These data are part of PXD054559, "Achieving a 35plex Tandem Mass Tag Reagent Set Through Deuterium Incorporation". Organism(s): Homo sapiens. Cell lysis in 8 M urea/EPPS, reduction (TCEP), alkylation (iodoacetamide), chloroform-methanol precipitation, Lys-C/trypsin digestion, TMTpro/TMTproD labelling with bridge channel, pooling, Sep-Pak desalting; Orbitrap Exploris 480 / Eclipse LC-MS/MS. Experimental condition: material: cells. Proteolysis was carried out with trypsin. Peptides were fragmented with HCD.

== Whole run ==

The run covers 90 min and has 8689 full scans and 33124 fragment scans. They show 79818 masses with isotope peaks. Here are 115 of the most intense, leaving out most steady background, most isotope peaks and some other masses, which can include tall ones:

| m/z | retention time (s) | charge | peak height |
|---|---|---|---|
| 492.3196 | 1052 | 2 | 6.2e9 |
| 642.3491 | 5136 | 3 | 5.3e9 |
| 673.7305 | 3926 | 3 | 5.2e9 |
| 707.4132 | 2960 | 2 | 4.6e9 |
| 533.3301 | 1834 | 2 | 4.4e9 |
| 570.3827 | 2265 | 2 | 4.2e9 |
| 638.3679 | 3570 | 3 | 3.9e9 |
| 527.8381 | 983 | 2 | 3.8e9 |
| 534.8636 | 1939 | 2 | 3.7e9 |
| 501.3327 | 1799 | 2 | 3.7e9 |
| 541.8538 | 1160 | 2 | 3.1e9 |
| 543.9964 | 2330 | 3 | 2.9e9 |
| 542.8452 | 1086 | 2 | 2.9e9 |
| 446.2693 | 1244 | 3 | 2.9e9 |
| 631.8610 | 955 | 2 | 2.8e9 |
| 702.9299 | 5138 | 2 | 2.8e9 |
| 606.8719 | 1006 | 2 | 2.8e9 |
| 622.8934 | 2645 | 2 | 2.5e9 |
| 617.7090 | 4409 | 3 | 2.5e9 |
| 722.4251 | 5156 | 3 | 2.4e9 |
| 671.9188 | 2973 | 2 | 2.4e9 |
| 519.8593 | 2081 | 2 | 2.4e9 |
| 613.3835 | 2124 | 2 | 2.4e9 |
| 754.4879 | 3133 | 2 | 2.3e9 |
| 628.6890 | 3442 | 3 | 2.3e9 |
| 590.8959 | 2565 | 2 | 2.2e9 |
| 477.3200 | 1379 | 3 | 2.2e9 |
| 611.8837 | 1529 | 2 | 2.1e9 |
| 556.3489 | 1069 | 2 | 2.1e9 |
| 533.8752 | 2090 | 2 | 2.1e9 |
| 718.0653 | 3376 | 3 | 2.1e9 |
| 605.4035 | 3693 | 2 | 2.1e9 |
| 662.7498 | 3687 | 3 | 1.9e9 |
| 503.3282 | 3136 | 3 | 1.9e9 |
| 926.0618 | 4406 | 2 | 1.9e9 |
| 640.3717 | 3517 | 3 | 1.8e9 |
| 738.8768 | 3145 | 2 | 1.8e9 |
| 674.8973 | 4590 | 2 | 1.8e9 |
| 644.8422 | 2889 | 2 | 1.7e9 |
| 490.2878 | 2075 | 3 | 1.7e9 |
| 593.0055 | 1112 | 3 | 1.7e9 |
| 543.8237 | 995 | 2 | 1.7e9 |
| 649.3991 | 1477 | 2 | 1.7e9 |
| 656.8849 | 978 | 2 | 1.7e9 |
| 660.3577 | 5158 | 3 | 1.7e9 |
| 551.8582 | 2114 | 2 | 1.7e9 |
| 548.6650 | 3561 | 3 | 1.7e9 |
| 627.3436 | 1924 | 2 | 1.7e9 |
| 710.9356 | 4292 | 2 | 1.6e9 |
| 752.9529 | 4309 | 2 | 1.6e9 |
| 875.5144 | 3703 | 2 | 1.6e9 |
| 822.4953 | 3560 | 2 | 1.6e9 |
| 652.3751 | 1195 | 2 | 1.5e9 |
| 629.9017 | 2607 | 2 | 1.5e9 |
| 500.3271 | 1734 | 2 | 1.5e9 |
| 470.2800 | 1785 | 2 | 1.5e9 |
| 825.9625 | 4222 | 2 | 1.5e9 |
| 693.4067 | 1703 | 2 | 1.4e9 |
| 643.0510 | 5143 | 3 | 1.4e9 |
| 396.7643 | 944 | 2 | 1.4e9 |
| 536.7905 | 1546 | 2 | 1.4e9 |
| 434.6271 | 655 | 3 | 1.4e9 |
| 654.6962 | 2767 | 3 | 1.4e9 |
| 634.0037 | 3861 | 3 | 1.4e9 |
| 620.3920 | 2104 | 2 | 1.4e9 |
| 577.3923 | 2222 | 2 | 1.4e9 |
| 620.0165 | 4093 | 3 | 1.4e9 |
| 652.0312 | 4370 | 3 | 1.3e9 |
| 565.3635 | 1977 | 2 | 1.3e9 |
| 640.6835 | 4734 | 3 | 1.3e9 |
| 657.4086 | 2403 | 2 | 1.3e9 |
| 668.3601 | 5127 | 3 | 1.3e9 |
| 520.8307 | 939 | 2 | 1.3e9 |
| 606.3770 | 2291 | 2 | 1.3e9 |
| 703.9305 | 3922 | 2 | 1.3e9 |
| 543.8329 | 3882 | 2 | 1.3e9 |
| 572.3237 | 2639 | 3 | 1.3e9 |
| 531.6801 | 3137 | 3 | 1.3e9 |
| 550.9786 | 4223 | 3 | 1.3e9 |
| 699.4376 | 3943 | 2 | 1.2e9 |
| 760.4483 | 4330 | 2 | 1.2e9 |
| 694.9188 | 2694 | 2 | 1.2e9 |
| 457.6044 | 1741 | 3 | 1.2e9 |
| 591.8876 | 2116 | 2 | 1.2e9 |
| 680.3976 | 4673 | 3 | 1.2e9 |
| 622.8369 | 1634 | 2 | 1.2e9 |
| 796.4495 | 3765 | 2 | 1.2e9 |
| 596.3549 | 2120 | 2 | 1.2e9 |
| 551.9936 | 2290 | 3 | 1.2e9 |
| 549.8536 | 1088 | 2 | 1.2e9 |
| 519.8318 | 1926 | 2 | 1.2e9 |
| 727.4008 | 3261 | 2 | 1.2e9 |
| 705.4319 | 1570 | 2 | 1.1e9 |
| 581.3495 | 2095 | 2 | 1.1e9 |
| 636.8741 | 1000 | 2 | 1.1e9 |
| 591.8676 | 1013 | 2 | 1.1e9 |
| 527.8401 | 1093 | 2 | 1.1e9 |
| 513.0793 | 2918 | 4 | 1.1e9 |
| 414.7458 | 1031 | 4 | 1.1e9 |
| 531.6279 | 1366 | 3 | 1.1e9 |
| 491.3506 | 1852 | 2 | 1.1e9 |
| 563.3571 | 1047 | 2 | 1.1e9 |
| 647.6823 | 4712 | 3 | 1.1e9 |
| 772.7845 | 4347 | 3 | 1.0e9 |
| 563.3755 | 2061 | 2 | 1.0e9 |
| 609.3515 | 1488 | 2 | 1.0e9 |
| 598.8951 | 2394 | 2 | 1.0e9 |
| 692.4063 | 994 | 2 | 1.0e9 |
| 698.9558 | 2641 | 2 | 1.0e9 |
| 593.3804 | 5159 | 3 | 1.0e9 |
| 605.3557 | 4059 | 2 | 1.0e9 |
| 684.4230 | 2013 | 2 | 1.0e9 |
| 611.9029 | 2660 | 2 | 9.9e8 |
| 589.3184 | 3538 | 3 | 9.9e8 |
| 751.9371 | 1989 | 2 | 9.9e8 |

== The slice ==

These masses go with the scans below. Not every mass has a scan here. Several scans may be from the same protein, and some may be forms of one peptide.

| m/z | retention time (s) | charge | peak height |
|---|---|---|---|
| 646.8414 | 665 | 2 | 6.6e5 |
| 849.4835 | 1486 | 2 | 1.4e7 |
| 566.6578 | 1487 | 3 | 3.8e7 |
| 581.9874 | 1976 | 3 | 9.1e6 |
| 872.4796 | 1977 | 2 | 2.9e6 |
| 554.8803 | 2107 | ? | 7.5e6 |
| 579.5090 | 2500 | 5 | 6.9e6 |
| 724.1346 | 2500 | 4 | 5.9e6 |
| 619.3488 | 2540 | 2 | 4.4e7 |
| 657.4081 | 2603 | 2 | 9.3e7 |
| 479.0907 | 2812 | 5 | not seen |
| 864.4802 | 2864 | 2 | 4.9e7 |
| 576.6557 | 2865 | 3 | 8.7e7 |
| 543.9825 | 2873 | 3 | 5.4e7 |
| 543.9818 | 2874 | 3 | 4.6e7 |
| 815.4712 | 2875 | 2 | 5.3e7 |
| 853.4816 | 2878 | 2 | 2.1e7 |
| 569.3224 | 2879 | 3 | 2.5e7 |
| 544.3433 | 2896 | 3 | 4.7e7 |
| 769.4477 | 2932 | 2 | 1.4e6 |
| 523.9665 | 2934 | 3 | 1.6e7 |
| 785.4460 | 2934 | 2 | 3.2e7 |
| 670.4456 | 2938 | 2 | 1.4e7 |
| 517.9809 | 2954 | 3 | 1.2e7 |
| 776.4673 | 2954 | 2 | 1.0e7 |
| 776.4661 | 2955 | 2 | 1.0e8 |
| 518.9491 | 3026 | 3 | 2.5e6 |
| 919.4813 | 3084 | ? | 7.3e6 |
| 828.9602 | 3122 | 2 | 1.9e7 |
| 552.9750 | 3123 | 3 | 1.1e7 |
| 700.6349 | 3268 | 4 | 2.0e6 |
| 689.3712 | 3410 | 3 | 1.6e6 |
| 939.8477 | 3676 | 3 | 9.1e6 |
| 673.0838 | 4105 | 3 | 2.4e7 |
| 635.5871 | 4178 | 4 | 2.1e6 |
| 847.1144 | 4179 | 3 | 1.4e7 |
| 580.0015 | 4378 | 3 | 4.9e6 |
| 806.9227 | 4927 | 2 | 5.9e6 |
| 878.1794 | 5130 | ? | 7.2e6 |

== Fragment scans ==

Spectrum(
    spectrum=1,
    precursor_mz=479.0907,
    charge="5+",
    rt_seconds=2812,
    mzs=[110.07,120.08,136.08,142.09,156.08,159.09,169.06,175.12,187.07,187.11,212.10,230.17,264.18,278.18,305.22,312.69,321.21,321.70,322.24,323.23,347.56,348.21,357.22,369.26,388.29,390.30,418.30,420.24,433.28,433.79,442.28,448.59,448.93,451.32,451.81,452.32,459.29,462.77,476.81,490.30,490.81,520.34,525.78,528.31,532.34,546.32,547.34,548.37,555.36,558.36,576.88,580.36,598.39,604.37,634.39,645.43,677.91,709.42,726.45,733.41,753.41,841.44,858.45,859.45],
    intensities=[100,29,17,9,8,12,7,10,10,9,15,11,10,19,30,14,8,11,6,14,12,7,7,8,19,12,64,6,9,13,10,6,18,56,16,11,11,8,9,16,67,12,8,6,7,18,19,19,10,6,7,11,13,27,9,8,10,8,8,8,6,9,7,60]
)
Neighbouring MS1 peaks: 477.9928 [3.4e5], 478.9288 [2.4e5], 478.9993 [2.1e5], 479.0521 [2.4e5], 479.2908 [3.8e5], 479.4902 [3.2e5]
Annotation: y1 +K[TMTpro] at 451.32, y2 +P at 548.37, y5^2+ +VVR at 451.81, y6^2+ +H at 520.34, y7^2+ +L at 576.88, y8^2+ +D at 634.39, y9^2+ +S at 677.91, b1 +[TMTpro]-L at 418.30, b2 +H at 555.36, b2^2+ at 278.18, b3^2+ +S at 321.70, b4^2+ +A at 357.22, b6^2+ +PN at 462.77, b3-H2O^2+ at 312.69, b4-H2O^2+ at 348.21, a1 at 390.30, imm(H) at 110.07, tag ion at 305.22
Sequence: [TMTpro]-LHSAPNLSDLHVVRPK[TMTpro] [high, 99%]

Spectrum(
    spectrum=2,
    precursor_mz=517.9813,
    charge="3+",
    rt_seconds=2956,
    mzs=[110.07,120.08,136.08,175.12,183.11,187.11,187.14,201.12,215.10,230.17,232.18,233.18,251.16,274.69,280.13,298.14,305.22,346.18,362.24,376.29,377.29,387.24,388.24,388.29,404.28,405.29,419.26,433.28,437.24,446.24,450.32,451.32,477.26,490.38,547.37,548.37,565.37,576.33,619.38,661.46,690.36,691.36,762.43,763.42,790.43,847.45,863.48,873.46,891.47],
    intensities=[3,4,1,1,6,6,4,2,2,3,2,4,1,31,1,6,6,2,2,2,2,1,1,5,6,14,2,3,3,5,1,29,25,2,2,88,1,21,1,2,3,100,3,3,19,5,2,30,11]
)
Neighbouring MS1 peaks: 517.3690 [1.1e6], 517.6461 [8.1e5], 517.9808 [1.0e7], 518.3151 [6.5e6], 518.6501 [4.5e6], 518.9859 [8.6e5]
Annotation: y1 +K[TMTpro] at 451.32, y2 +P at 548.37, y2^2+ at 274.69, y3 +L at 661.46, b1 +[TMTpro]-G at 362.24, b2 +D at 477.26, b3 +V at 576.33, b4 +D at 691.36, b5 +V at 790.43, b6 +T at 891.47, b6-H2O at 873.46, a5 at 762.43, a6 at 863.48, int. VT-H2O at 183.11, int. DV-CO at 187.11, int. VT at 201.12, int. DV at 215.10, tag ion at 305.22
Sequence: [TMTpro]-GDVDVTLPK[TMTpro] [high, 98%]

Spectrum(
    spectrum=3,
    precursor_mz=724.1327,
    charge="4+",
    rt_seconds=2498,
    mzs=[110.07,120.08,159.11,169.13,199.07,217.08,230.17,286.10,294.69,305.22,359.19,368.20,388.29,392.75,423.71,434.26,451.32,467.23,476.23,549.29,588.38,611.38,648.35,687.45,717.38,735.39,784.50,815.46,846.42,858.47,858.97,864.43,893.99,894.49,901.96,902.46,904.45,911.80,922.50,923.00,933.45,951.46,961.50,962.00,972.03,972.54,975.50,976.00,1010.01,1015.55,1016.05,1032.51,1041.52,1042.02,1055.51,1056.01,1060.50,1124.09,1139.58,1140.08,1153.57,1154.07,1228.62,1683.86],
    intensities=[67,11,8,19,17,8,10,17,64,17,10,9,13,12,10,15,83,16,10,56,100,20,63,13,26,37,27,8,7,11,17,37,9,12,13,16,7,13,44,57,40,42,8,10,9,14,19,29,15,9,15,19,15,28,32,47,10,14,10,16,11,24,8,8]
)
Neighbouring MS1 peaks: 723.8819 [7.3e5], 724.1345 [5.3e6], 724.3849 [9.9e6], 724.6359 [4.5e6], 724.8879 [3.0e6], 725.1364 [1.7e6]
Annotation: y1 +K[TMTpro] at 451.32, y2 +H at 588.38, y2^2+ at 294.69, y3 +V at 687.45, y4 +P at 784.50, y4^2+ at 392.75, y12^2+ at 858.47, y13^2+ +A at 893.99, y14^2+ +G at 922.50, y15^2+ +V at 972.03, y16^2+ +S at 1015.55, b1 +[TMTpro]-E at 434.26, b2 +D at 549.29, b3 +V at 648.35, b4 +S at 735.39, b5 +E at 864.43, b6 +S at 951.46, b15^2+ at 901.96, b16^2+ +F at 975.50, b17^2+ +C[Carbamidomethyl] at 1055.51, b19^2+ +PV at 1153.57, b4-H2O at 717.38, b5-H2O at 846.42, b6-H2O at 933.45, int. SE-H2O at 199.07, int. SE at 217.08, imm(H) at 110.07, imm(F) at 120.08, tag ion at 305.22, y12^2+ M+1 at 858.97, y13^2+ M+1 at 894.49, b15^2+ M+1 at 902.46, y14^2+ M+1 at 923.00, y15^2+ M+1 at 972.54, b16^2+ M+1 at 976.00, y16^2+ M+1 at 1016.05, b17^2+ M+1 at 1056.01, b19^2+ M+1 at 1154.07
Sequence: [TMTpro]-EDVSESVGASGQRPVFC[Carbamidomethyl]PVHK[TMTpro] [high, 99%]

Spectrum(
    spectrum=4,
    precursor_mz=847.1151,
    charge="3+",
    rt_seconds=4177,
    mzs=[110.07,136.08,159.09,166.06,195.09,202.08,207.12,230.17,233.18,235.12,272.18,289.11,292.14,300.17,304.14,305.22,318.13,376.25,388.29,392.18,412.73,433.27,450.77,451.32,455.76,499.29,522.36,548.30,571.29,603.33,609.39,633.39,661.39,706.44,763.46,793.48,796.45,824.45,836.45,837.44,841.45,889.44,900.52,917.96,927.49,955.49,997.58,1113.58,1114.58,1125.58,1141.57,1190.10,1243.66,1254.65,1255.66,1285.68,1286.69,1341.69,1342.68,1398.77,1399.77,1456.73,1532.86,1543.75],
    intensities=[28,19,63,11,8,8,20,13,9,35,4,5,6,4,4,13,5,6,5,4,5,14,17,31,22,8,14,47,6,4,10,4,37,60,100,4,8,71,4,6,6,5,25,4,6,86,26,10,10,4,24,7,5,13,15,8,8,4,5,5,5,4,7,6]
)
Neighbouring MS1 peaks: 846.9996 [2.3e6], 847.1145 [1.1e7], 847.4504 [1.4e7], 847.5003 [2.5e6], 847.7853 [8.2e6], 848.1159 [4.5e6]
Annotation: y1 +K[TMTpro] at 451.32, y2 +A at 522.36, y3 +S at 609.39, y4 +P at 706.44, y5 +G at 763.46, y6 +H at 900.52, y6^2+ at 450.77, y7 +P at 997.58, y7^2+ at 499.29, y10 +SNS at 1285.68, y11 +L at 1398.77, b1 +[TMTpro]-Q at 433.27, b2 +D at 548.30, b3 +L at 661.39, b4 +Y at 824.45, b5 +M at 955.49, b6 +W at 1141.57, b7 +L at 1254.65, b8 +S at 1341.69, a3 at 633.39, a4 at 796.45, a5 at 927.49, a6 at 1113.58, int. HG at 195.09, int. SN at 202.08, int. PH-CO at 207.12, int. PH at 235.12, int. WL-CO at 272.18, int. SNS at 289.11, int. PHG at 292.14, int. WL at 300.17, int. MW at 318.13, int. DLY at 392.18, imm(H) at 110.07, imm(Y) at 136.08, imm(W) at 159.09, tag ion at 305.22, a6 M+1 at 1114.58, b7 M+1 at 1255.66, y10 M+1 at 1286.69, b8 M+1 at 1342.68, y11 M+1 at 1399.77
Sequence: [TMTpro]-QDLYMWLSNSPHGPSAK[TMTpro] [high, 99%]

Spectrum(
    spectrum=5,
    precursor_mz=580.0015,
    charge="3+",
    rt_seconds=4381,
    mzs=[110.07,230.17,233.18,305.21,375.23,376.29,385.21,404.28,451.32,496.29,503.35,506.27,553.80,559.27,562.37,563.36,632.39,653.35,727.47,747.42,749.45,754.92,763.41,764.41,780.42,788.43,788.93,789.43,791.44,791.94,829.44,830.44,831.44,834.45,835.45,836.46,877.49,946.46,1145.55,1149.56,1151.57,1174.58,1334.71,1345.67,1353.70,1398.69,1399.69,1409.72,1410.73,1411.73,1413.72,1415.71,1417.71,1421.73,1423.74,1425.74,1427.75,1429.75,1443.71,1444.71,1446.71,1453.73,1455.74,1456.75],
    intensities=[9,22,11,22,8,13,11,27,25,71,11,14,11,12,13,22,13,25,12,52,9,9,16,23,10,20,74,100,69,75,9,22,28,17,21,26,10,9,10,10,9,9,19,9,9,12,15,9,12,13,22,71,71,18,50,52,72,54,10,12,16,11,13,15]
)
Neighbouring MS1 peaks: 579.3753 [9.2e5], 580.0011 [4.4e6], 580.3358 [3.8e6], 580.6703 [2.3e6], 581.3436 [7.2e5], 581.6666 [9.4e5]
Annotation: y1 +K[TMTpro] at 451.32, y3 +YL at 727.47, y5^2+ +IE[Cation:Na] at 496.29, y6^2+ +D at 553.80, y8 +VE at 1334.71, b1 +[TMTpro]-V at 404.28, b2 +V at 503.35, b3 +E at 632.39, b4 +D at 747.42, a1 at 376.29, tag ion at 305.21
Sequence: [TMTpro]-VVEDIEYLK[TMTpro] and a sodium ion in place of a proton (+21.982 Da), position not fixed by the fragments [fairly high, 90%]

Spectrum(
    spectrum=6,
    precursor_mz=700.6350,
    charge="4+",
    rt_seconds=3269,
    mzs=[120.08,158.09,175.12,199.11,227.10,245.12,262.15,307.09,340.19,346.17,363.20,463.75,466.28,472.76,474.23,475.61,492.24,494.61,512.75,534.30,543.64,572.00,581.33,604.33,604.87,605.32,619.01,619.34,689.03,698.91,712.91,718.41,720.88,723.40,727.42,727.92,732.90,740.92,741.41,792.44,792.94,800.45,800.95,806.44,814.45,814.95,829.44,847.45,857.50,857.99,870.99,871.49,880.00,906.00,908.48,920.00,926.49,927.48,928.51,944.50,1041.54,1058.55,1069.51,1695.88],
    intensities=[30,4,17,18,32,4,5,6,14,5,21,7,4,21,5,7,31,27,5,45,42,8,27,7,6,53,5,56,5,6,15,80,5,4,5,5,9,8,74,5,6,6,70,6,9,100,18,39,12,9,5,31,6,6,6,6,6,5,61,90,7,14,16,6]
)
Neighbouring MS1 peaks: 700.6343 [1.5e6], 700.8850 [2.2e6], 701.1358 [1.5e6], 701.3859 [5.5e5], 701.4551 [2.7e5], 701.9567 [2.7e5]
Annotation: y1 +R at 175.12, y2 +S at 262.15, y3 +T at 363.20, y4 +E at 492.24, y5 +L at 605.32, y6 +L at 718.41, y7 +E at 847.45, y8 +P at 944.50, y8^2+ at 472.76, y9 +N at 1058.55, b5^2+ at 604.87, b7^2+ +SE at 712.91, b7^3+ at 475.61, b8^2+ +G at 741.41, b8^3+ at 494.61, b9^2+ +F at 814.95, b9^3+ at 543.64, b10^2+ +L at 871.49, b10^3+ at 581.33, b11^2+ +N at 928.51, b11^3+ at 619.34, y1-NH3 at 158.09, y2-NH3 at 245.12, y3-NH3 at 346.17, y4-H2O at 474.23, y7-H2O at 829.44, y8-H2O at 926.49, y8-NH3 at 927.48, y8-H2O^2+ at 463.75, b8-NH3^2+ at 732.90, b9-NH3^2+ at 806.44, b11-NH3^2+ at 920.00, int. PE-CO at 199.11, int. PE at 227.10, int. PEL at 340.19, imm(F) at 120.08
Sequence: [TMTpro]-RK[TMTpro]GEESEGFLNPELLETSR [high, 99%]

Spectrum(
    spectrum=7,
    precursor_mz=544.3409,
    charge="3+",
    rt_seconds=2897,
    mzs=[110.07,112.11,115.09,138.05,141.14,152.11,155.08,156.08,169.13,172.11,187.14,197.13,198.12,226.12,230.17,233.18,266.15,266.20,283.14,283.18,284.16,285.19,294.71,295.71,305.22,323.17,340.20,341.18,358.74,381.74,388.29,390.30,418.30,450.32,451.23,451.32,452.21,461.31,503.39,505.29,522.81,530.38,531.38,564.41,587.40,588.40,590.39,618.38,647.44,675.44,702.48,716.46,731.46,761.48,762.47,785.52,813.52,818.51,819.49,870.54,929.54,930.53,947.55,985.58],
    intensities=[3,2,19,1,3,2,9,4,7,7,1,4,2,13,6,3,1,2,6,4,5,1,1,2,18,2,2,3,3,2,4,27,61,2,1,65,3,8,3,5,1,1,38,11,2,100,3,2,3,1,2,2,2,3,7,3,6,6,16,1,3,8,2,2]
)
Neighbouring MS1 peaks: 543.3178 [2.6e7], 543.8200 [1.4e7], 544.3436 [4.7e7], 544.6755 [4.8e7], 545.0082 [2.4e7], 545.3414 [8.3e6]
Annotation: y1 +K[TMTpro] at 451.32, y2 +I at 564.41, y3 +T[Dehydrated] at 647.44, y4 +N at 761.48, y5 +G at 818.51, b1 +[TMTpro]-I at 418.30, b2 +L at 531.38, b3 +G at 588.40, b5 +PQ at 813.52, b6 +G at 870.54, y6-NH3 at 929.54, a1 at 390.30, a2 at 503.39, a5 at 785.52, int. GP at 155.08, int. T[Dehydrated]I-CO at 169.13, int. T[Dehydrated]I at 197.13, int. PQ-CO at 198.12, int. PQ at 226.12, int. GPQ at 283.14, tag ion at 305.22
Sequence: [TMTpro]-ILGPQGNT[Dehydrated]IK[TMTpro] [fairly high, 90%]

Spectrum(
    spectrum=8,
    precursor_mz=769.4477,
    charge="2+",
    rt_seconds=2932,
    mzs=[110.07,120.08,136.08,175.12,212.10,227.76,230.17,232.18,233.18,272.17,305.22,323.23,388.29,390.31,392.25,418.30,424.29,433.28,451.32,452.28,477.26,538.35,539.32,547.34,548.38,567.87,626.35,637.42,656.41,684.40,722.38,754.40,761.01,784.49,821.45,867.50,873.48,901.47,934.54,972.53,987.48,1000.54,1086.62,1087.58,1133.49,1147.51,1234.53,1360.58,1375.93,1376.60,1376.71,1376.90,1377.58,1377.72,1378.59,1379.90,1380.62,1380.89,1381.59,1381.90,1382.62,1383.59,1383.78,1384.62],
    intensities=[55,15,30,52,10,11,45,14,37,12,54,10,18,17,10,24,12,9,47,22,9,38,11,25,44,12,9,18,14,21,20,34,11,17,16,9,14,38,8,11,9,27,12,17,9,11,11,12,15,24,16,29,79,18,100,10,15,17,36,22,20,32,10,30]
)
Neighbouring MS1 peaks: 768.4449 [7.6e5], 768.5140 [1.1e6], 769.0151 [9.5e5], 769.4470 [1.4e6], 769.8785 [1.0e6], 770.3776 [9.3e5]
Annotation: y1 +K[TMTpro] at 451.32, y2 +S at 538.35, y3 +V at 637.42, y4 +F at 784.49, y7 +SSQ at 1086.62, b1 +[TMTpro]-F at 452.28, b2 +S at 539.32, b3 +S at 626.35, b4 +Q at 754.40, b5 +F at 901.47, b6 +V at 1000.54, b7 +S at 1087.58, a1 at 424.29, a5 at 873.48, imm(F) at 120.08, tag ion at 305.22
Sequence: [TMTpro]-FSSQFVSK[TMTpro] [high, 99%]

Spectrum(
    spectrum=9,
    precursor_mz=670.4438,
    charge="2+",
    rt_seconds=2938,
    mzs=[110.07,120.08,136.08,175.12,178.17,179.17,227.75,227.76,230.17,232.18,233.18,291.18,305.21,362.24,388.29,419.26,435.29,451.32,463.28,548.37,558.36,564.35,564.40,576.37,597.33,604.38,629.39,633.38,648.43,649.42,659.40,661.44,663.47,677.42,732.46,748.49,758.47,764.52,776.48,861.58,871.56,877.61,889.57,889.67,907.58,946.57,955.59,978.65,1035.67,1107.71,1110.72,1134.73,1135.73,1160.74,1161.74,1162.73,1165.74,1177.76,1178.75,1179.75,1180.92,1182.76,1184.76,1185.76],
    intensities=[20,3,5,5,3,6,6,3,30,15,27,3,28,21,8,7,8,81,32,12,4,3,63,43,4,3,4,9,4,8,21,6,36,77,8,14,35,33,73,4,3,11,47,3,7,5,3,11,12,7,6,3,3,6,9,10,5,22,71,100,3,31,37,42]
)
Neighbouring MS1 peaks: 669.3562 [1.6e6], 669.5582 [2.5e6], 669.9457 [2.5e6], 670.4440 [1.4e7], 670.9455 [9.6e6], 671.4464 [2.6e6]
Annotation: y1 +K[TMTpro] at 451.32, y2 +L at 564.40, y3 +V at 663.47, y4 +T at 764.52, y5 +L at 877.61, y6 +T at 978.65, b1 +[TMTpro]-G at 362.24, b2 +T at 463.28, b3 +L at 576.37, b4 +T at 677.42, b5 +V at 776.48, b6 +L at 889.57, b3-H2O at 558.36, b4-H2O at 659.40, b5-H2O at 758.47, b6-H2O at 871.56, a2 at 435.29, a3 at 548.37, a4 at 649.42, a5 at 748.49, a6 at 861.58, p-H2O^2+ at 661.44, tag ion at 305.21
Sequence: [TMTpro]-GTLTVLK[TMTpro] [high, 99%]

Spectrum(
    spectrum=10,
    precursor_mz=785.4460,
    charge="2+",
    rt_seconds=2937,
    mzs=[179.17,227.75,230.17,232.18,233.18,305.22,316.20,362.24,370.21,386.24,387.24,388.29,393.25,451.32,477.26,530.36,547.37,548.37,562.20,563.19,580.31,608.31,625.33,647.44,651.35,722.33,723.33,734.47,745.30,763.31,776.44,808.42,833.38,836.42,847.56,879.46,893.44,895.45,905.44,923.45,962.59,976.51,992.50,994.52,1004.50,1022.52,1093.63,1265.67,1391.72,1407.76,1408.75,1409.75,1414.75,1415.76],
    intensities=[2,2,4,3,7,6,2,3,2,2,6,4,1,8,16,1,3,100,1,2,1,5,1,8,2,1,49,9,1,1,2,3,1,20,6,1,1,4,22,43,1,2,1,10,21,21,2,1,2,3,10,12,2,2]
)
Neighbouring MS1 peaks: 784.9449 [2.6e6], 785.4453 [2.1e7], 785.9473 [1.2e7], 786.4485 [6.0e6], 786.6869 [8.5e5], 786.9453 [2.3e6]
Annotation: y1 +K[TMTpro] at 451.32, y2 +P at 548.37, y3 +V at 647.44, y4 +S at 734.47, y5 +I at 847.56, y6 +D at 962.59, y7 +M at 1093.63, b1 +[TMTpro]-G at 362.24, b2 +D at 477.26, b3 +M at 608.31, b4 +D at 723.33, b5 +I at 836.42, b6 +S at 923.45, b7 +V at 1022.52, y2-H2O at 530.36, b6-H2O at 905.44, b7-H2O at 1004.50, a3 at 580.31, a5 at 808.42, a6 at 895.45, a7 at 994.52, p-H2O^2+ at 776.44, tag ion at 305.22
Sequence: [TMTpro]-GDMDISVPK[TMTpro] [high, 99%]

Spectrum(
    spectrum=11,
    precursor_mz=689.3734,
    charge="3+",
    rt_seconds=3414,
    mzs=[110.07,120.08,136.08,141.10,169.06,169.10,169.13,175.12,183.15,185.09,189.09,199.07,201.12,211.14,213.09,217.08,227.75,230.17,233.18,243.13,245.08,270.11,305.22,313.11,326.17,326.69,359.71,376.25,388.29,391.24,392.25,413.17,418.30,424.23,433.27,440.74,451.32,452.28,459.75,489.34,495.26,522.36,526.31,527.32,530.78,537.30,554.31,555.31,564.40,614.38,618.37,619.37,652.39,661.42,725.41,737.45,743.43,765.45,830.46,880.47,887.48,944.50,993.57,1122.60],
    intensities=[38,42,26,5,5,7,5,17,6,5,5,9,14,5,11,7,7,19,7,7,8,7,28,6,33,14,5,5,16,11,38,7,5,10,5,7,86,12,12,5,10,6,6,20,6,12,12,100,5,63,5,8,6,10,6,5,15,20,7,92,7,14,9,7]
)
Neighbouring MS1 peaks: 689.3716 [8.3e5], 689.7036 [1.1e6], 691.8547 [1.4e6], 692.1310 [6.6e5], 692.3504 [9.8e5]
Annotation: y1 +K[TMTpro] at 451.32, y2 +Y at 614.38, y3 +E at 743.43, y4 +S at 830.46, y5 +G at 887.48, y6 +G at 944.50, b1 +[TMTpro]-S at 392.25, b2 +Y at 555.31, b4 +PL at 765.45, b5 +D at 880.47, b7 +LE at 1122.60, y3-H2O at 725.41, b2-H2O at 537.30, a2 at 527.32, a4 at 737.45, int. PL-CO at 183.15, int. SE-CO at 189.09, int. SE-H2O at 199.07, int. PL at 211.14, int. SE at 217.08, int. LE at 243.13, int. PLD at 326.17, imm(Y) at 136.08, tag ion at 305.22
Sequence: [TMTpro]-SYPLDLEGGSEYK[TMTpro] [high, 99%]

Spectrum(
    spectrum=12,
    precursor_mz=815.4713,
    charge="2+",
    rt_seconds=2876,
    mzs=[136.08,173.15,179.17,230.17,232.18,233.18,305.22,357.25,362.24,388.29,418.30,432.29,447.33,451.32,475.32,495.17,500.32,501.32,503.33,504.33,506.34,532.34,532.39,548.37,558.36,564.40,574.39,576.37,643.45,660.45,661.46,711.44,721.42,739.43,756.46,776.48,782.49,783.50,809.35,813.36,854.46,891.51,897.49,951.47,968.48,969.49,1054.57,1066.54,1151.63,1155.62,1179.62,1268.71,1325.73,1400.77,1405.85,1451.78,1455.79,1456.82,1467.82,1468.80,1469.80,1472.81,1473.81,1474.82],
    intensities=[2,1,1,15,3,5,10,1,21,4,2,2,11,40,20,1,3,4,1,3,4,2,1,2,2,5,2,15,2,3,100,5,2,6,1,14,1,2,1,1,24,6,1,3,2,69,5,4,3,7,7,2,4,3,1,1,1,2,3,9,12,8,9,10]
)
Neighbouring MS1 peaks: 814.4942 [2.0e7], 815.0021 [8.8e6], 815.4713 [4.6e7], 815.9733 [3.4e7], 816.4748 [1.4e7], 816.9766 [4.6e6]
Annotation: y1 +K[TMTpro] at 451.32, y2 +I at 564.40, y3 +P at 661.46, y4 +D at 776.48, y5 +D at 891.51, y6 +Y at 1054.57, y7 +T at 1155.62, y8 +I at 1268.71, b1 +[TMTpro]-G at 362.24, b2 +I at 475.32, b3 +T at 576.37, b4 +Y at 739.43, b5 +D at 854.46, b6 +D at 969.49, b7 +P at 1066.54, b8 +I at 1179.62, y3-H2O at 643.45, b3-H2O at 558.36, b4-H2O at 721.42, b6-H2O at 951.47, a2 at 447.33, a3 at 548.37, a4 at 711.44, a8 at 1151.63, int. TYDD at 495.17, imm(Y) at 136.08, tag ion at 305.22
Sequence: [TMTpro]-GITYDDPIK[TMTpro] [high, 99%]

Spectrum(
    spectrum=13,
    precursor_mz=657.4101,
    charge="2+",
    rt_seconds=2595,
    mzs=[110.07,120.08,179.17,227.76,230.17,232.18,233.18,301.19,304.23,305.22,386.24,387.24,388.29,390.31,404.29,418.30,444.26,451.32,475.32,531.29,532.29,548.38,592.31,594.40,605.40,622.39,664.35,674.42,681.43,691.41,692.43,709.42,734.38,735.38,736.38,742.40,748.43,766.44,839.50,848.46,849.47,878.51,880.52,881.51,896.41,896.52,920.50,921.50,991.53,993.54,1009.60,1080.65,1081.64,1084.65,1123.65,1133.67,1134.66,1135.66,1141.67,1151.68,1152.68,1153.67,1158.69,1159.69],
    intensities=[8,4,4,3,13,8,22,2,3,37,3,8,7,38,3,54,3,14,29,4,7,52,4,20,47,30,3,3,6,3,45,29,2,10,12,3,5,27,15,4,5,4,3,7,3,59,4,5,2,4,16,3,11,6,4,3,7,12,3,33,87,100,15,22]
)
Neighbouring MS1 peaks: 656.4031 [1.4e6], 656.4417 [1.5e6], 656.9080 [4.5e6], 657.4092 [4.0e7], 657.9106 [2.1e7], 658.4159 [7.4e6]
Annotation: y1 +K[TMTpro] at 451.32, y2 +P at 548.38, y3 +G at 605.40, y4 +S at 692.43, y5 +F at 839.50, y6 +G at 896.52, b1 +[TMTpro]-I at 418.30, b2 +G at 475.32, b3 +F at 622.39, b4 +S at 709.42, b5 +G at 766.44, y4-H2O at 674.42, y6-H2O at 878.51, b4-H2O at 691.41, b5-H2O at 748.43, a1 at 390.31, a3 at 594.40, a4 at 681.43, imm(F) at 120.08, tag ion at 305.22
Sequence: [TMTpro]-IGFSGPK[TMTpro] [high, 99%]

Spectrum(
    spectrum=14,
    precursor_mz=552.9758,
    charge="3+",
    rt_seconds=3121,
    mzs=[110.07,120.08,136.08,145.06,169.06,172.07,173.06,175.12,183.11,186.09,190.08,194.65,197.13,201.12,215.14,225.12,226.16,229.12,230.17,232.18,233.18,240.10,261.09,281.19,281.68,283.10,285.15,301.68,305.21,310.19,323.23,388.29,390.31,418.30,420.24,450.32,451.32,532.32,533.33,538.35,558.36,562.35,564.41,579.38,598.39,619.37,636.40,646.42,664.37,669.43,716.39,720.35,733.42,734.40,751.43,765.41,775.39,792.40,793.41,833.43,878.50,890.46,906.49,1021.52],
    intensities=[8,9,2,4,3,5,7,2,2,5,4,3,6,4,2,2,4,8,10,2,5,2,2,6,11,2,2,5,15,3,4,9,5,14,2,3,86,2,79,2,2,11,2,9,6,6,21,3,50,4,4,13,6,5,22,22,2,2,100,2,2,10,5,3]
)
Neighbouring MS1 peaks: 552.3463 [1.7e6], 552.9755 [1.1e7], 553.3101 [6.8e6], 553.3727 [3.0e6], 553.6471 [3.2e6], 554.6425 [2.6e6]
Annotation: y1 +K[TMTpro] at 451.32, y1^2+ at 226.16, y2 +Q at 579.38, y3 +G at 636.40, y4 +D at 751.43, b1 +[TMTpro]-L at 418.30, b2 +D at 533.33, b3 +M at 664.37, b4 +E at 793.41, b5 +I at 906.49, b6 +D at 1021.52, y2-NH3 at 562.35, y2-NH3^2+ at 281.68, y3-NH3 at 619.37, y3-NH3^2+ at 310.19, y4-H2O at 733.42, y4-NH3 at 734.40, b4-H2O at 775.39, a1 at 390.31, a4 at 765.41, a5 at 878.50, int. DG-CO at 145.06, int. DG at 173.06, int. GQ at 186.09, int. ID-CO at 201.12, int. ID at 229.12, int. ME at 261.09, tag ion at 305.21
Sequence: [TMTpro]-LDMEIDGQK[TMTpro] [high, 99%]

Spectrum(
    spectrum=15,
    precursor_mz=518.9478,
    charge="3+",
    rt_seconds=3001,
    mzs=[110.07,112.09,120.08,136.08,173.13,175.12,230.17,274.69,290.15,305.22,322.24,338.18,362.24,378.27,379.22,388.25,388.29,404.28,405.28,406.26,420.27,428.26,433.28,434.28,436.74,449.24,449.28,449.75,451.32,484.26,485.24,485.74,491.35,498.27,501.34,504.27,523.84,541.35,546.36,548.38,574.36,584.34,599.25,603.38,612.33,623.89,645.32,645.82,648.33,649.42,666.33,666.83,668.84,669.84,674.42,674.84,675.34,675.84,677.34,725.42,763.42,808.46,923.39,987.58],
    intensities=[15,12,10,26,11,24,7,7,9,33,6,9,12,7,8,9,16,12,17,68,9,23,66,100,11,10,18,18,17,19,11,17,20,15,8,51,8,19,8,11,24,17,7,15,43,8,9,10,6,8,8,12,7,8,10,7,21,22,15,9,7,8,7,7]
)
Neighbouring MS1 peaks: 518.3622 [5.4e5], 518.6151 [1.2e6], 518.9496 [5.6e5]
Annotation: -
Sequence: unassigned

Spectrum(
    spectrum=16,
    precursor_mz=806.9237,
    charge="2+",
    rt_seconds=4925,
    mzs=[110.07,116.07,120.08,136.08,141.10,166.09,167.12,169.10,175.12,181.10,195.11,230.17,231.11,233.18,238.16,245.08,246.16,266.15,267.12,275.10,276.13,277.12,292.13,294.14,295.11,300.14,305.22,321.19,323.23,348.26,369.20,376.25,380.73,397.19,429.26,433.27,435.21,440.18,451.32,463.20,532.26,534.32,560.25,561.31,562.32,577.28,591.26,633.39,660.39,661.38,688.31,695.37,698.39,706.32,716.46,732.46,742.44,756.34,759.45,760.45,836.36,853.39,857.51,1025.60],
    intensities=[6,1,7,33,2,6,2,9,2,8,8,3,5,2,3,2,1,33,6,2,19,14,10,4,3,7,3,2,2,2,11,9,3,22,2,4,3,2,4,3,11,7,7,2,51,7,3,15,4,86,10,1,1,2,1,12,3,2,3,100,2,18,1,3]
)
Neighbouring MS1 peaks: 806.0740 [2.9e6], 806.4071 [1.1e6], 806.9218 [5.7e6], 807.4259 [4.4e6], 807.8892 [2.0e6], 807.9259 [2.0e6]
Annotation: y1 +F at 166.09, y2 +Q at 294.14, y6 at 756.34, y7 +P at 853.39, b1 +[TMTpro]-A at 376.25, b2 +G at 433.27, b3 +E at 562.32, b4 +V at 661.38, b5 +V at 760.45, b6 +P at 857.51, b8 +PA at 1025.60, y2-H2O at 276.13, y2-NH3 at 277.12, y3-NH3 at 440.18, y7-NH3 at 836.36, b5-H2O at 742.44, a1 at 348.26, a3 at 534.32, a4 at 633.39, a5 at 732.46, int. PA-CO at 141.10, int. PP-CO at 167.12, int. PA at 169.10, int. PP at 195.11, int. PPA at 266.15, int. MY-CO at 267.12, int. YQ at 292.13, int. MY at 295.11, int. PAM at 300.14, int. PPAM at 397.19, int. PAMY at 463.20, int. PPAMY at 560.25, int. PAMYQ at 591.26, int. PPAMYQ at 688.31, imm(F) at 120.08, imm(Y) at 136.08, tag ion at 305.22
Sequence: [TMTpro]-AGEVVPPAMYQF [high, 99%]

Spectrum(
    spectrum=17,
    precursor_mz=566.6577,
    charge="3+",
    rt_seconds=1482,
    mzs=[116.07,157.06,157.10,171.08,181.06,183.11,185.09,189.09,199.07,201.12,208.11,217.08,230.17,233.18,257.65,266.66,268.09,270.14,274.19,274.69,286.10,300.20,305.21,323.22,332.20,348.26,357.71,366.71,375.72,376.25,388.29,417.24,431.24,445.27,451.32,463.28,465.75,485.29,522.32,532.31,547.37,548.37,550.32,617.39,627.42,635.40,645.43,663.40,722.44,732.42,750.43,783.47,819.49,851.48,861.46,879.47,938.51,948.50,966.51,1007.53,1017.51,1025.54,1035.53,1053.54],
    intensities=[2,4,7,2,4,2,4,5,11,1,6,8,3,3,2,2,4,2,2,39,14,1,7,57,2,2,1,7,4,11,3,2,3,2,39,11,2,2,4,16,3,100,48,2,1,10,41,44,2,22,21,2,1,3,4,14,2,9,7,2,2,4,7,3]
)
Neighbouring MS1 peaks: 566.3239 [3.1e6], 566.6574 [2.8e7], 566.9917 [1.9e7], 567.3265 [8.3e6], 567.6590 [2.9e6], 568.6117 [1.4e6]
Annotation: y1 +K[TMTpro] at 451.32, y2 +P at 548.37, y2^2+ at 274.69, y3 +P at 645.43, y3^2+ at 323.22, y5 +SS at 819.49, b1 +[TMTpro]-A at 376.25, b2 +S at 463.28, b3 +S at 550.32, b4 +L at 663.40, b5 +S at 750.43, b6 +E at 879.47, b7 +S at 966.51, b8 +S at 1053.54, y3-H2O at 627.42, b2-H2O at 445.27, b3-H2O at 532.31, b5-H2O at 732.42, b6-H2O at 861.46, b7-H2O at 948.50, b8-H2O at 1035.53, a1 at 348.26, a3 at 522.32, a4 at 635.40, a5 at 722.44, a6 at 851.48, a7 at 938.51, a8 at 1025.54, int. SP-CO at 157.10, int. SL-H2O at 183.11, int. SP at 185.09, int. SE-CO at 189.09, int. SE-H2O at 199.07, int. SL at 201.12, int. SE at 217.08, tag ion at 305.21
Sequence: [TMTpro]-ASSLSESSPPK[TMTpro] [high, 99%]

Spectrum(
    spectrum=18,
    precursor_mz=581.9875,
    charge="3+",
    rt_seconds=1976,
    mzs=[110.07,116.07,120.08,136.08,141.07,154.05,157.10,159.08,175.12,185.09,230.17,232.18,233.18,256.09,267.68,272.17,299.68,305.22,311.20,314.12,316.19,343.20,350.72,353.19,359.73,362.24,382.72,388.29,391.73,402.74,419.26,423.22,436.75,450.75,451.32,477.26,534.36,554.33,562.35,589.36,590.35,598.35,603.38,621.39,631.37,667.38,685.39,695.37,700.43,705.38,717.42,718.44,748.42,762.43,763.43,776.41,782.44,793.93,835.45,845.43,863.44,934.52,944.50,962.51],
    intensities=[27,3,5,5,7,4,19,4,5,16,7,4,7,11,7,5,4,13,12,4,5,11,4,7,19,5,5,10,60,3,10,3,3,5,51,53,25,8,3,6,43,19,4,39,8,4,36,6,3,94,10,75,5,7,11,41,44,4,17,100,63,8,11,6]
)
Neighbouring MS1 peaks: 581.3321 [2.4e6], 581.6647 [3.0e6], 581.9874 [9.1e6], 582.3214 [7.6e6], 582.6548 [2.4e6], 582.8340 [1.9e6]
Annotation: y1 +K[TMTpro] at 451.32, y2 +M[Oxidation] at 598.35, y2^2+ at 299.68, y3 +S at 685.39, y3^2+ at 343.20, y4 +P at 782.44, y4^2+ at 391.73, b1 +[TMTpro]-G at 362.24, b2 +D at 477.26, b3 +L at 590.35, b4 +D at 705.38, b5 +A at 776.41, b6 +S at 863.44, b7 +V at 962.51, y2-CH4SO at 534.36, y2-CH4SO^2+ at 267.68, y3-CH4SO at 621.39, y3-H2O at 667.38, y3-CH4SO^2+ at 311.20, y4-CH4SO at 718.44, y4-CH4SO^2+ at 359.73, y4-H2O^2+ at 382.72, b6-H2O at 845.43, b7-H2O at 944.50, a3 at 562.35, a5 at 748.42, a6 at 835.45, a7 at 934.52, int. AS-H2O at 141.07, int. PS-CO at 157.10, int. AS at 159.08, int. PS at 185.09, tag ion at 305.22
Sequence: [TMTpro]-GDLDASVPSM[Oxidation]K[TMTpro] [high, 99%]

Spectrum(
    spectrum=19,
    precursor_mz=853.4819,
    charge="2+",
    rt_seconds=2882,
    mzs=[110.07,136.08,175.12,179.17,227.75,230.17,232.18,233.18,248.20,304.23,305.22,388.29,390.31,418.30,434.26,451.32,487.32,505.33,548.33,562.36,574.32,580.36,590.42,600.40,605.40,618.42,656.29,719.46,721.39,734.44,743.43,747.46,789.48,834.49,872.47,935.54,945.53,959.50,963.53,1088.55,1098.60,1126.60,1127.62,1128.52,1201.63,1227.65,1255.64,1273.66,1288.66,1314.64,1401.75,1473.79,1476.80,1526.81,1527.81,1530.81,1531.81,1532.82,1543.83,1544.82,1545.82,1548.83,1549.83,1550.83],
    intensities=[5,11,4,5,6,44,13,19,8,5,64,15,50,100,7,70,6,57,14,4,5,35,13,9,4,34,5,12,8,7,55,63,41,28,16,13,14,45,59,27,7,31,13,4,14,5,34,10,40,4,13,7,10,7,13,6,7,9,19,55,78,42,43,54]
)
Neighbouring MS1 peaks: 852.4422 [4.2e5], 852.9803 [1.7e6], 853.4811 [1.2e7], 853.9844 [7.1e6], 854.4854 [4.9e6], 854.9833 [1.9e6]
Annotation: y1 +K[TMTpro] at 451.32, y2 +E at 580.36, y3 +Y at 743.43, y4 +E at 872.47, y5 +S at 959.50, y6 +E at 1088.55, y7 +L at 1201.63, y8 +S at 1288.66, b1 +[TMTpro]-I at 418.30, b2 +S at 505.33, b3 +L at 618.42, b4 +E at 747.46, b5 +S at 834.49, b6 +E at 963.53, b7 +Y at 1126.60, b8 +E at 1255.64, y2-H2O at 562.36, b2-H2O at 487.32, b3-H2O at 600.40, b6-H2O at 945.53, a1 at 390.31, a3 at 590.42, a4 at 719.46, a6 at 935.54, a7 at 1098.60, a8 at 1227.65, imm(Y) at 136.08, tag ion at 305.22
Sequence: [TMTpro]-ISLESEYEK[TMTpro] [high, 99%]

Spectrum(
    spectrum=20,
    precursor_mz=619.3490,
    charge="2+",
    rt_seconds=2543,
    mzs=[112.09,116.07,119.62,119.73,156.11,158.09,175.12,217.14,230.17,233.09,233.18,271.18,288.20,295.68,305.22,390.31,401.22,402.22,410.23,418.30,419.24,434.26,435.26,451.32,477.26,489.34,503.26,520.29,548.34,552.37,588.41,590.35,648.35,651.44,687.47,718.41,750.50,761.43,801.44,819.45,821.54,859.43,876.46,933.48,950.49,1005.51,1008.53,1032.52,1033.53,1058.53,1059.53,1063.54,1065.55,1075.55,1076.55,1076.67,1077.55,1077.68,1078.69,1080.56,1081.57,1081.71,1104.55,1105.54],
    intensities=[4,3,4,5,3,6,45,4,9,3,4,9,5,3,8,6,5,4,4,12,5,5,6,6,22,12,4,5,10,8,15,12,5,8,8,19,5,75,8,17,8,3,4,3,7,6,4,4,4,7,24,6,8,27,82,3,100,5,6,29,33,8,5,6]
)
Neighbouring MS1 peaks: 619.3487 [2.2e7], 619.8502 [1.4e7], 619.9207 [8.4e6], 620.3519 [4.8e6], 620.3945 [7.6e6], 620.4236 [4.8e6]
Annotation: y1 +R at 175.12, y2 +L at 288.20, y3 +M at 419.24, y4 +T at 520.29, y5 +Q at 648.35, y6 +L at 761.43, y7 +D at 876.46, b2 +[TMTpro]-GD at 477.26, b3 +L at 590.35, b4 +Q at 718.41, b5 +T at 819.45, b6 +M at 950.49, y1-NH3 at 158.09, y2-NH3 at 271.18, y3-NH3 at 402.22, y4-NH3 at 503.26, y7-NH3 at 859.43, b5-H2O at 801.44, b6-NH3 at 933.48, imm(R-NH3) at 112.09, tag ion at 305.22
Sequence: [TMTpro]-GDLQTMLR [high, 99%]

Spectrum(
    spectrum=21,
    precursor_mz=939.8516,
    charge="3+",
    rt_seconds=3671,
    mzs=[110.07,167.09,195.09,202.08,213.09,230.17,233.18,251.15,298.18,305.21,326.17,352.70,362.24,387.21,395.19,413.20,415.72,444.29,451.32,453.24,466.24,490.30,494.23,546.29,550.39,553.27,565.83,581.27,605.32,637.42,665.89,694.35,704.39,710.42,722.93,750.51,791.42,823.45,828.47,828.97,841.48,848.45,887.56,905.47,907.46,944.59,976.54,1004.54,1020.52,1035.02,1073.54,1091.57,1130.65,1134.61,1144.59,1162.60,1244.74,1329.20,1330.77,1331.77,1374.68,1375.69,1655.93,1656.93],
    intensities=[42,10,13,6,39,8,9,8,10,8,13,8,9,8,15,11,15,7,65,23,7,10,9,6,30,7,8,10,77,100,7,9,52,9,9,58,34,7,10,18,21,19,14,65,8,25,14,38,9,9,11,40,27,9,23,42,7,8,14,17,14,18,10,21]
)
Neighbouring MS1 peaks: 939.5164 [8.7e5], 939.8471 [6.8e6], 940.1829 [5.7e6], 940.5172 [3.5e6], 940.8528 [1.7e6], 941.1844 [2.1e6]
Annotation: y1 +K[TMTpro] at 451.32, y2 +V at 550.39, y3 +S at 637.42, y4 +L at 750.51, y5 +H at 887.56, y5^2+ at 444.29, y6 +G at 944.59, y8 +GE at 1130.65, y8^2+ at 565.83, y10 +SL at 1330.77, y10^2+ at 665.89, y13 +PDI at 1655.93, y13^2+ at 828.47, b1 +[TMTpro]-G at 362.24, b3 +GA at 490.30, b4 +D at 605.32, b5 +V at 704.39, b6 +S at 791.42, b7 +G at 848.45, b8 +G at 905.47, b9 +V at 1004.54, b10 +S at 1091.57, b11 +A at 1162.60, b13 +PD at 1374.68, y17-H2O^2+ at 976.54, b11-H2O at 1144.59, a11 at 1134.61, int. GH-CO at 167.09, int. GH at 195.09, int. SGG at 202.08, int. PD at 213.09, int. HL at 251.15, int. PDI at 326.17, int. PDIS at 413.20, imm(H) at 110.07, tag ion at 305.21, y13^2+ M+1 at 828.97, y10 M+1 at 1331.77, b13 M+1 at 1375.69
Sequence: [TMTpro]-GGADVSGGVSAPDISLGEGHLSVK[TMTpro] [high, 99%]

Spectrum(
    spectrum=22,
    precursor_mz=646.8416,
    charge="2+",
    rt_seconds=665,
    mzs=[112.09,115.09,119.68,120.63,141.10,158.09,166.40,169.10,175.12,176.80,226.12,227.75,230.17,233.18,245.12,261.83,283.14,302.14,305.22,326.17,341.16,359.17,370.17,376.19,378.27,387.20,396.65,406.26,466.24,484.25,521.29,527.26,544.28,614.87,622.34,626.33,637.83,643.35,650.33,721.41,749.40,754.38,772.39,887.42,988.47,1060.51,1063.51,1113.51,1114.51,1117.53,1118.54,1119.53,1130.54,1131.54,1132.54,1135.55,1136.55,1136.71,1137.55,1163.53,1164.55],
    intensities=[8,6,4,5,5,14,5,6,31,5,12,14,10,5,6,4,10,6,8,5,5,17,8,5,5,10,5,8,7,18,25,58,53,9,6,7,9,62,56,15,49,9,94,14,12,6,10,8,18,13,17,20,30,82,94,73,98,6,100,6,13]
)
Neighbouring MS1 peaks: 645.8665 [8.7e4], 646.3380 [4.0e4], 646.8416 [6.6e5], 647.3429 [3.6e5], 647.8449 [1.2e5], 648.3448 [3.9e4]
Annotation: y1 +R at 175.12, y4 +GGS at 376.19, y6 +PA at 544.28, y7 +V at 643.35, y8 +E at 772.39, y9 +D at 887.42, b1 +[TMTpro]-T at 406.26, b2 +D at 521.29, b3 +E at 650.33, b4 +V at 749.40, y1-NH3 at 158.09, y2-NH3 at 245.12, y3-NH3 at 302.14, y4-NH3 at 359.17, y6-NH3 at 527.26, y7-NH3 at 626.33, y8-H2O at 754.38, a1 at 378.27, a3 at 622.34, a4 at 721.41, p-H2O^2+ at 637.83, int. PA-CO at 141.10, int. PA at 169.10, int. PAG at 226.12, int. PAGG at 283.14, int. EVP at 326.17, int. PAGGS at 370.17, imm(R-NH3) at 112.09, tag ion at 305.22
Sequence: [TMTpro]-TDEVPAGGSR [high, 99%]

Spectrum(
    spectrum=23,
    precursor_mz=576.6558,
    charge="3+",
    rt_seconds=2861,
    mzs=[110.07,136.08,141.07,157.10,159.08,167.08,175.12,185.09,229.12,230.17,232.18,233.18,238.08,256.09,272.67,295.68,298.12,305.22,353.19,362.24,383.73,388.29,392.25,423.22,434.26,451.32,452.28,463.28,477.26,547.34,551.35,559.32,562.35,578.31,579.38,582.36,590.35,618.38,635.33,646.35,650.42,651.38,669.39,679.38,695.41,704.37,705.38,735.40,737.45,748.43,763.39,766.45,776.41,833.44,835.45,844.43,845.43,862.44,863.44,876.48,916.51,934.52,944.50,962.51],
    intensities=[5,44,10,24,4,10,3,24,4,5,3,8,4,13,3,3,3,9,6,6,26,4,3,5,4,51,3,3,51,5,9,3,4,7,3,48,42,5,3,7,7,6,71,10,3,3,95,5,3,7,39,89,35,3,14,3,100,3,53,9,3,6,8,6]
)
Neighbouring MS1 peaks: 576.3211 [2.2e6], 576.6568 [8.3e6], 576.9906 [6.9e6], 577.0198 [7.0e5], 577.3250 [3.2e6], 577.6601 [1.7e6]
Compared with scan 18, this peptide measures about 16.00 Da lighter. The peaks in common include that scan's b1, b2, b3, b4, b5, b6, b7 and y1. Moved by the same mass, divided by the ion's charge: that scan's y2 to 582.36, y3 to 669.39, y4 to 766.45, y4^2+ to 383.73.
Annotation: y1 +K[TMTpro] at 451.32, y2 +M at 582.36, y3 +S at 669.39, y4 +P at 766.45, y4^2+ at 383.73, b1 +[TMTpro]-G at 362.24, b2 +D at 477.26, b3 +L at 590.35, b4 +D at 705.38, b5 +A at 776.41, b6 +S at 863.44, b7 +V at 962.51, y3-H2O at 651.38, b6-H2O at 845.43, b7-H2O at 944.50, a3 at 562.35, a6 at 835.45, a7 at 934.52, int. AS-H2O at 141.07, int. PS-CO at 157.10, int. AS at 159.08, int. PS-H2O at 167.08, int. PS at 185.09, int. DL at 229.12, tag ion at 305.22
Sequence: [TMTpro]-GDLDASVPSMK[TMTpro] [high, 99%]

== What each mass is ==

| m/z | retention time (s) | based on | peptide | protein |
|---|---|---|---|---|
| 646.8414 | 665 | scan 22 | [TMTpro]-TDEVPAGGSR | DDX41 |
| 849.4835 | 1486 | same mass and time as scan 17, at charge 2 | [TMTpro]-ASSLSESSPPK[TMTpro] | LIMA1 |
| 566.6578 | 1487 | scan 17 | [TMTpro]-ASSLSESSPPK[TMTpro] | LIMA1 |
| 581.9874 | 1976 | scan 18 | [TMTpro]-GDLDASVPSM[Oxidation]K[TMTpro] | AHNAK |
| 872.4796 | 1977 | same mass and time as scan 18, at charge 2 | [TMTpro]-GDLDASVPSM[Oxidation]K[TMTpro] | AHNAK |
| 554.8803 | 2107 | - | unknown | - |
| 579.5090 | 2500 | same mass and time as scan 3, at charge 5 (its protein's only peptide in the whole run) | [TMTpro]-EDVSESVGASGQRPVFC[Carbamidomethyl]PVHK[TMTpro] | TRIM33 (rests on one peptide) |
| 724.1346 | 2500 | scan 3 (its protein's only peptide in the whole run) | [TMTpro]-EDVSESVGASGQRPVFC[Carbamidomethyl]PVHK[TMTpro] | TRIM33 (rests on one peptide) |
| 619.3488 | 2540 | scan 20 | [TMTpro]-GDLQTMLR | SUN1 |
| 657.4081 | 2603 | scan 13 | [TMTpro]-IGFSGPK[TMTpro] | AHNAK |
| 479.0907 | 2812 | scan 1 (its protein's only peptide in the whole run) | [TMTpro]-LHSAPNLSDLHVVRPK[TMTpro] | ULK1 (rests on one peptide) |
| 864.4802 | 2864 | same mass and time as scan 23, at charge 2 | [TMTpro]-GDLDASVPSMK[TMTpro] | AHNAK |
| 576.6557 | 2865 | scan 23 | [TMTpro]-GDLDASVPSMK[TMTpro] | AHNAK |
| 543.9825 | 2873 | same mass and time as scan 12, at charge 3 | [TMTpro]-GITYDDPIK[TMTpro] | DDX41 |
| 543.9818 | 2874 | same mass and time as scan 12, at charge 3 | [TMTpro]-GITYDDPIK[TMTpro] | DDX41 |
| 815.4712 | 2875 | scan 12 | [TMTpro]-GITYDDPIK[TMTpro] | DDX41 |
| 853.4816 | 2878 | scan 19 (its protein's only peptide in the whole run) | [TMTpro]-ISLESEYEK[TMTpro] | COX16 (rests on one peptide) |
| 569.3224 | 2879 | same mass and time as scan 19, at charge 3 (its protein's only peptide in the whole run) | [TMTpro]-ISLESEYEK[TMTpro] | COX16 (rests on one peptide) |
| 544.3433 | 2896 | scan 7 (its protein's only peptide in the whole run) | [TMTpro]-ILGPQGNT[Dehydrated]IK[TMTpro] | KHDRBS1 (rests on one peptide) |
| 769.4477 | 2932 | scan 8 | [TMTpro]-FSSQFVSK[TMTpro] | SUN1 |
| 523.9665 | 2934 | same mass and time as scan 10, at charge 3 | [TMTpro]-GDMDISVPK[TMTpro] | AHNAK |
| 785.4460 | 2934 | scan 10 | [TMTpro]-GDMDISVPK[TMTpro] | AHNAK |
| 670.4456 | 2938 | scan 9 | [TMTpro]-GTLTVLK[TMTpro] | LIMA1 |
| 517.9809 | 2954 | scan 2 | [TMTpro]-GDVDVTLPK[TMTpro] | AHNAK |
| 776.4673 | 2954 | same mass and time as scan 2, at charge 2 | [TMTpro]-GDVDVTLPK[TMTpro] | AHNAK |
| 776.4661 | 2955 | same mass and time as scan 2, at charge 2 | [TMTpro]-GDVDVTLPK[TMTpro] | AHNAK |
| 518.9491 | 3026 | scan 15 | unknown | - |
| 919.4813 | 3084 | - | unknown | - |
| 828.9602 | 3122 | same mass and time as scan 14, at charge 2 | [TMTpro]-LDMEIDGQK[TMTpro] | SMARCB1 |
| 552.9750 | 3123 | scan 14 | [TMTpro]-LDMEIDGQK[TMTpro] | SMARCB1 |
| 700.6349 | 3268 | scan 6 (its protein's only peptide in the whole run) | [TMTpro]-RK[TMTpro]GEESEGFLNPELLETSR | RBBP6 (rests on one peptide) |
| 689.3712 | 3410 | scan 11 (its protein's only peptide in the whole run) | [TMTpro]-SYPLDLEGGSEYK[TMTpro] | FTSJ1 (rests on one peptide) |
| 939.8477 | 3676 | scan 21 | [TMTpro]-GGADVSGGVSAPDISLGEGHLSVK[TMTpro] | AHNAK |
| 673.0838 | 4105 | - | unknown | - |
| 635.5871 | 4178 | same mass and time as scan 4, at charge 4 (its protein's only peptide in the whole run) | [TMTpro]-QDLYMWLSNSPHGPSAK[TMTpro] | BRIX1 (rests on one peptide) |
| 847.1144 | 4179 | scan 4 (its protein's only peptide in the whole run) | [TMTpro]-QDLYMWLSNSPHGPSAK[TMTpro] | BRIX1 (rests on one peptide) |
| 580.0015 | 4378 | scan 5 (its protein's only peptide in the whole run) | [TMTpro]-VVEDIEYLK[TMTpro] and a sodium ion in place of a proton (+21.982 Da), position not fixed by the fragments | NDUFA10 (rests on one peptide) |
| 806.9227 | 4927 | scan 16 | [TMTpro]-AGEVVPPAMYQF | MICOS13 |
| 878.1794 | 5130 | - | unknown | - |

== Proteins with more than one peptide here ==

- Scans 2, 10, 13, 18, 21 and 23: 5 peptides of Neuroblast differentiation-associated protein AHNAK (AHNAK, Q09666). These scans cover residues 4535-4543, 4737-4745, 4930-4936, 5313-5323 and 5568-5591 of its 5890 residues.
- Scans 8 and 20: 2 peptides of SUN domain-containing protein 1 (SUN1, O94901). These scans cover residues 537-552 of its 785 residues.
- Scans 9 and 17: 2 peptides of LIM domain and actin-binding protein 1 (LIMA1, Q9UHB6). These scans cover residues 67-73 and 367-377 of its 759 residues.
- Scans 12 and 22: 2 peptides of Probable ATP-dependent RNA helicase DDX41 (DDX41, Q9UJV9). These scans cover residues 13-22 and 135-143 of its 622 residues.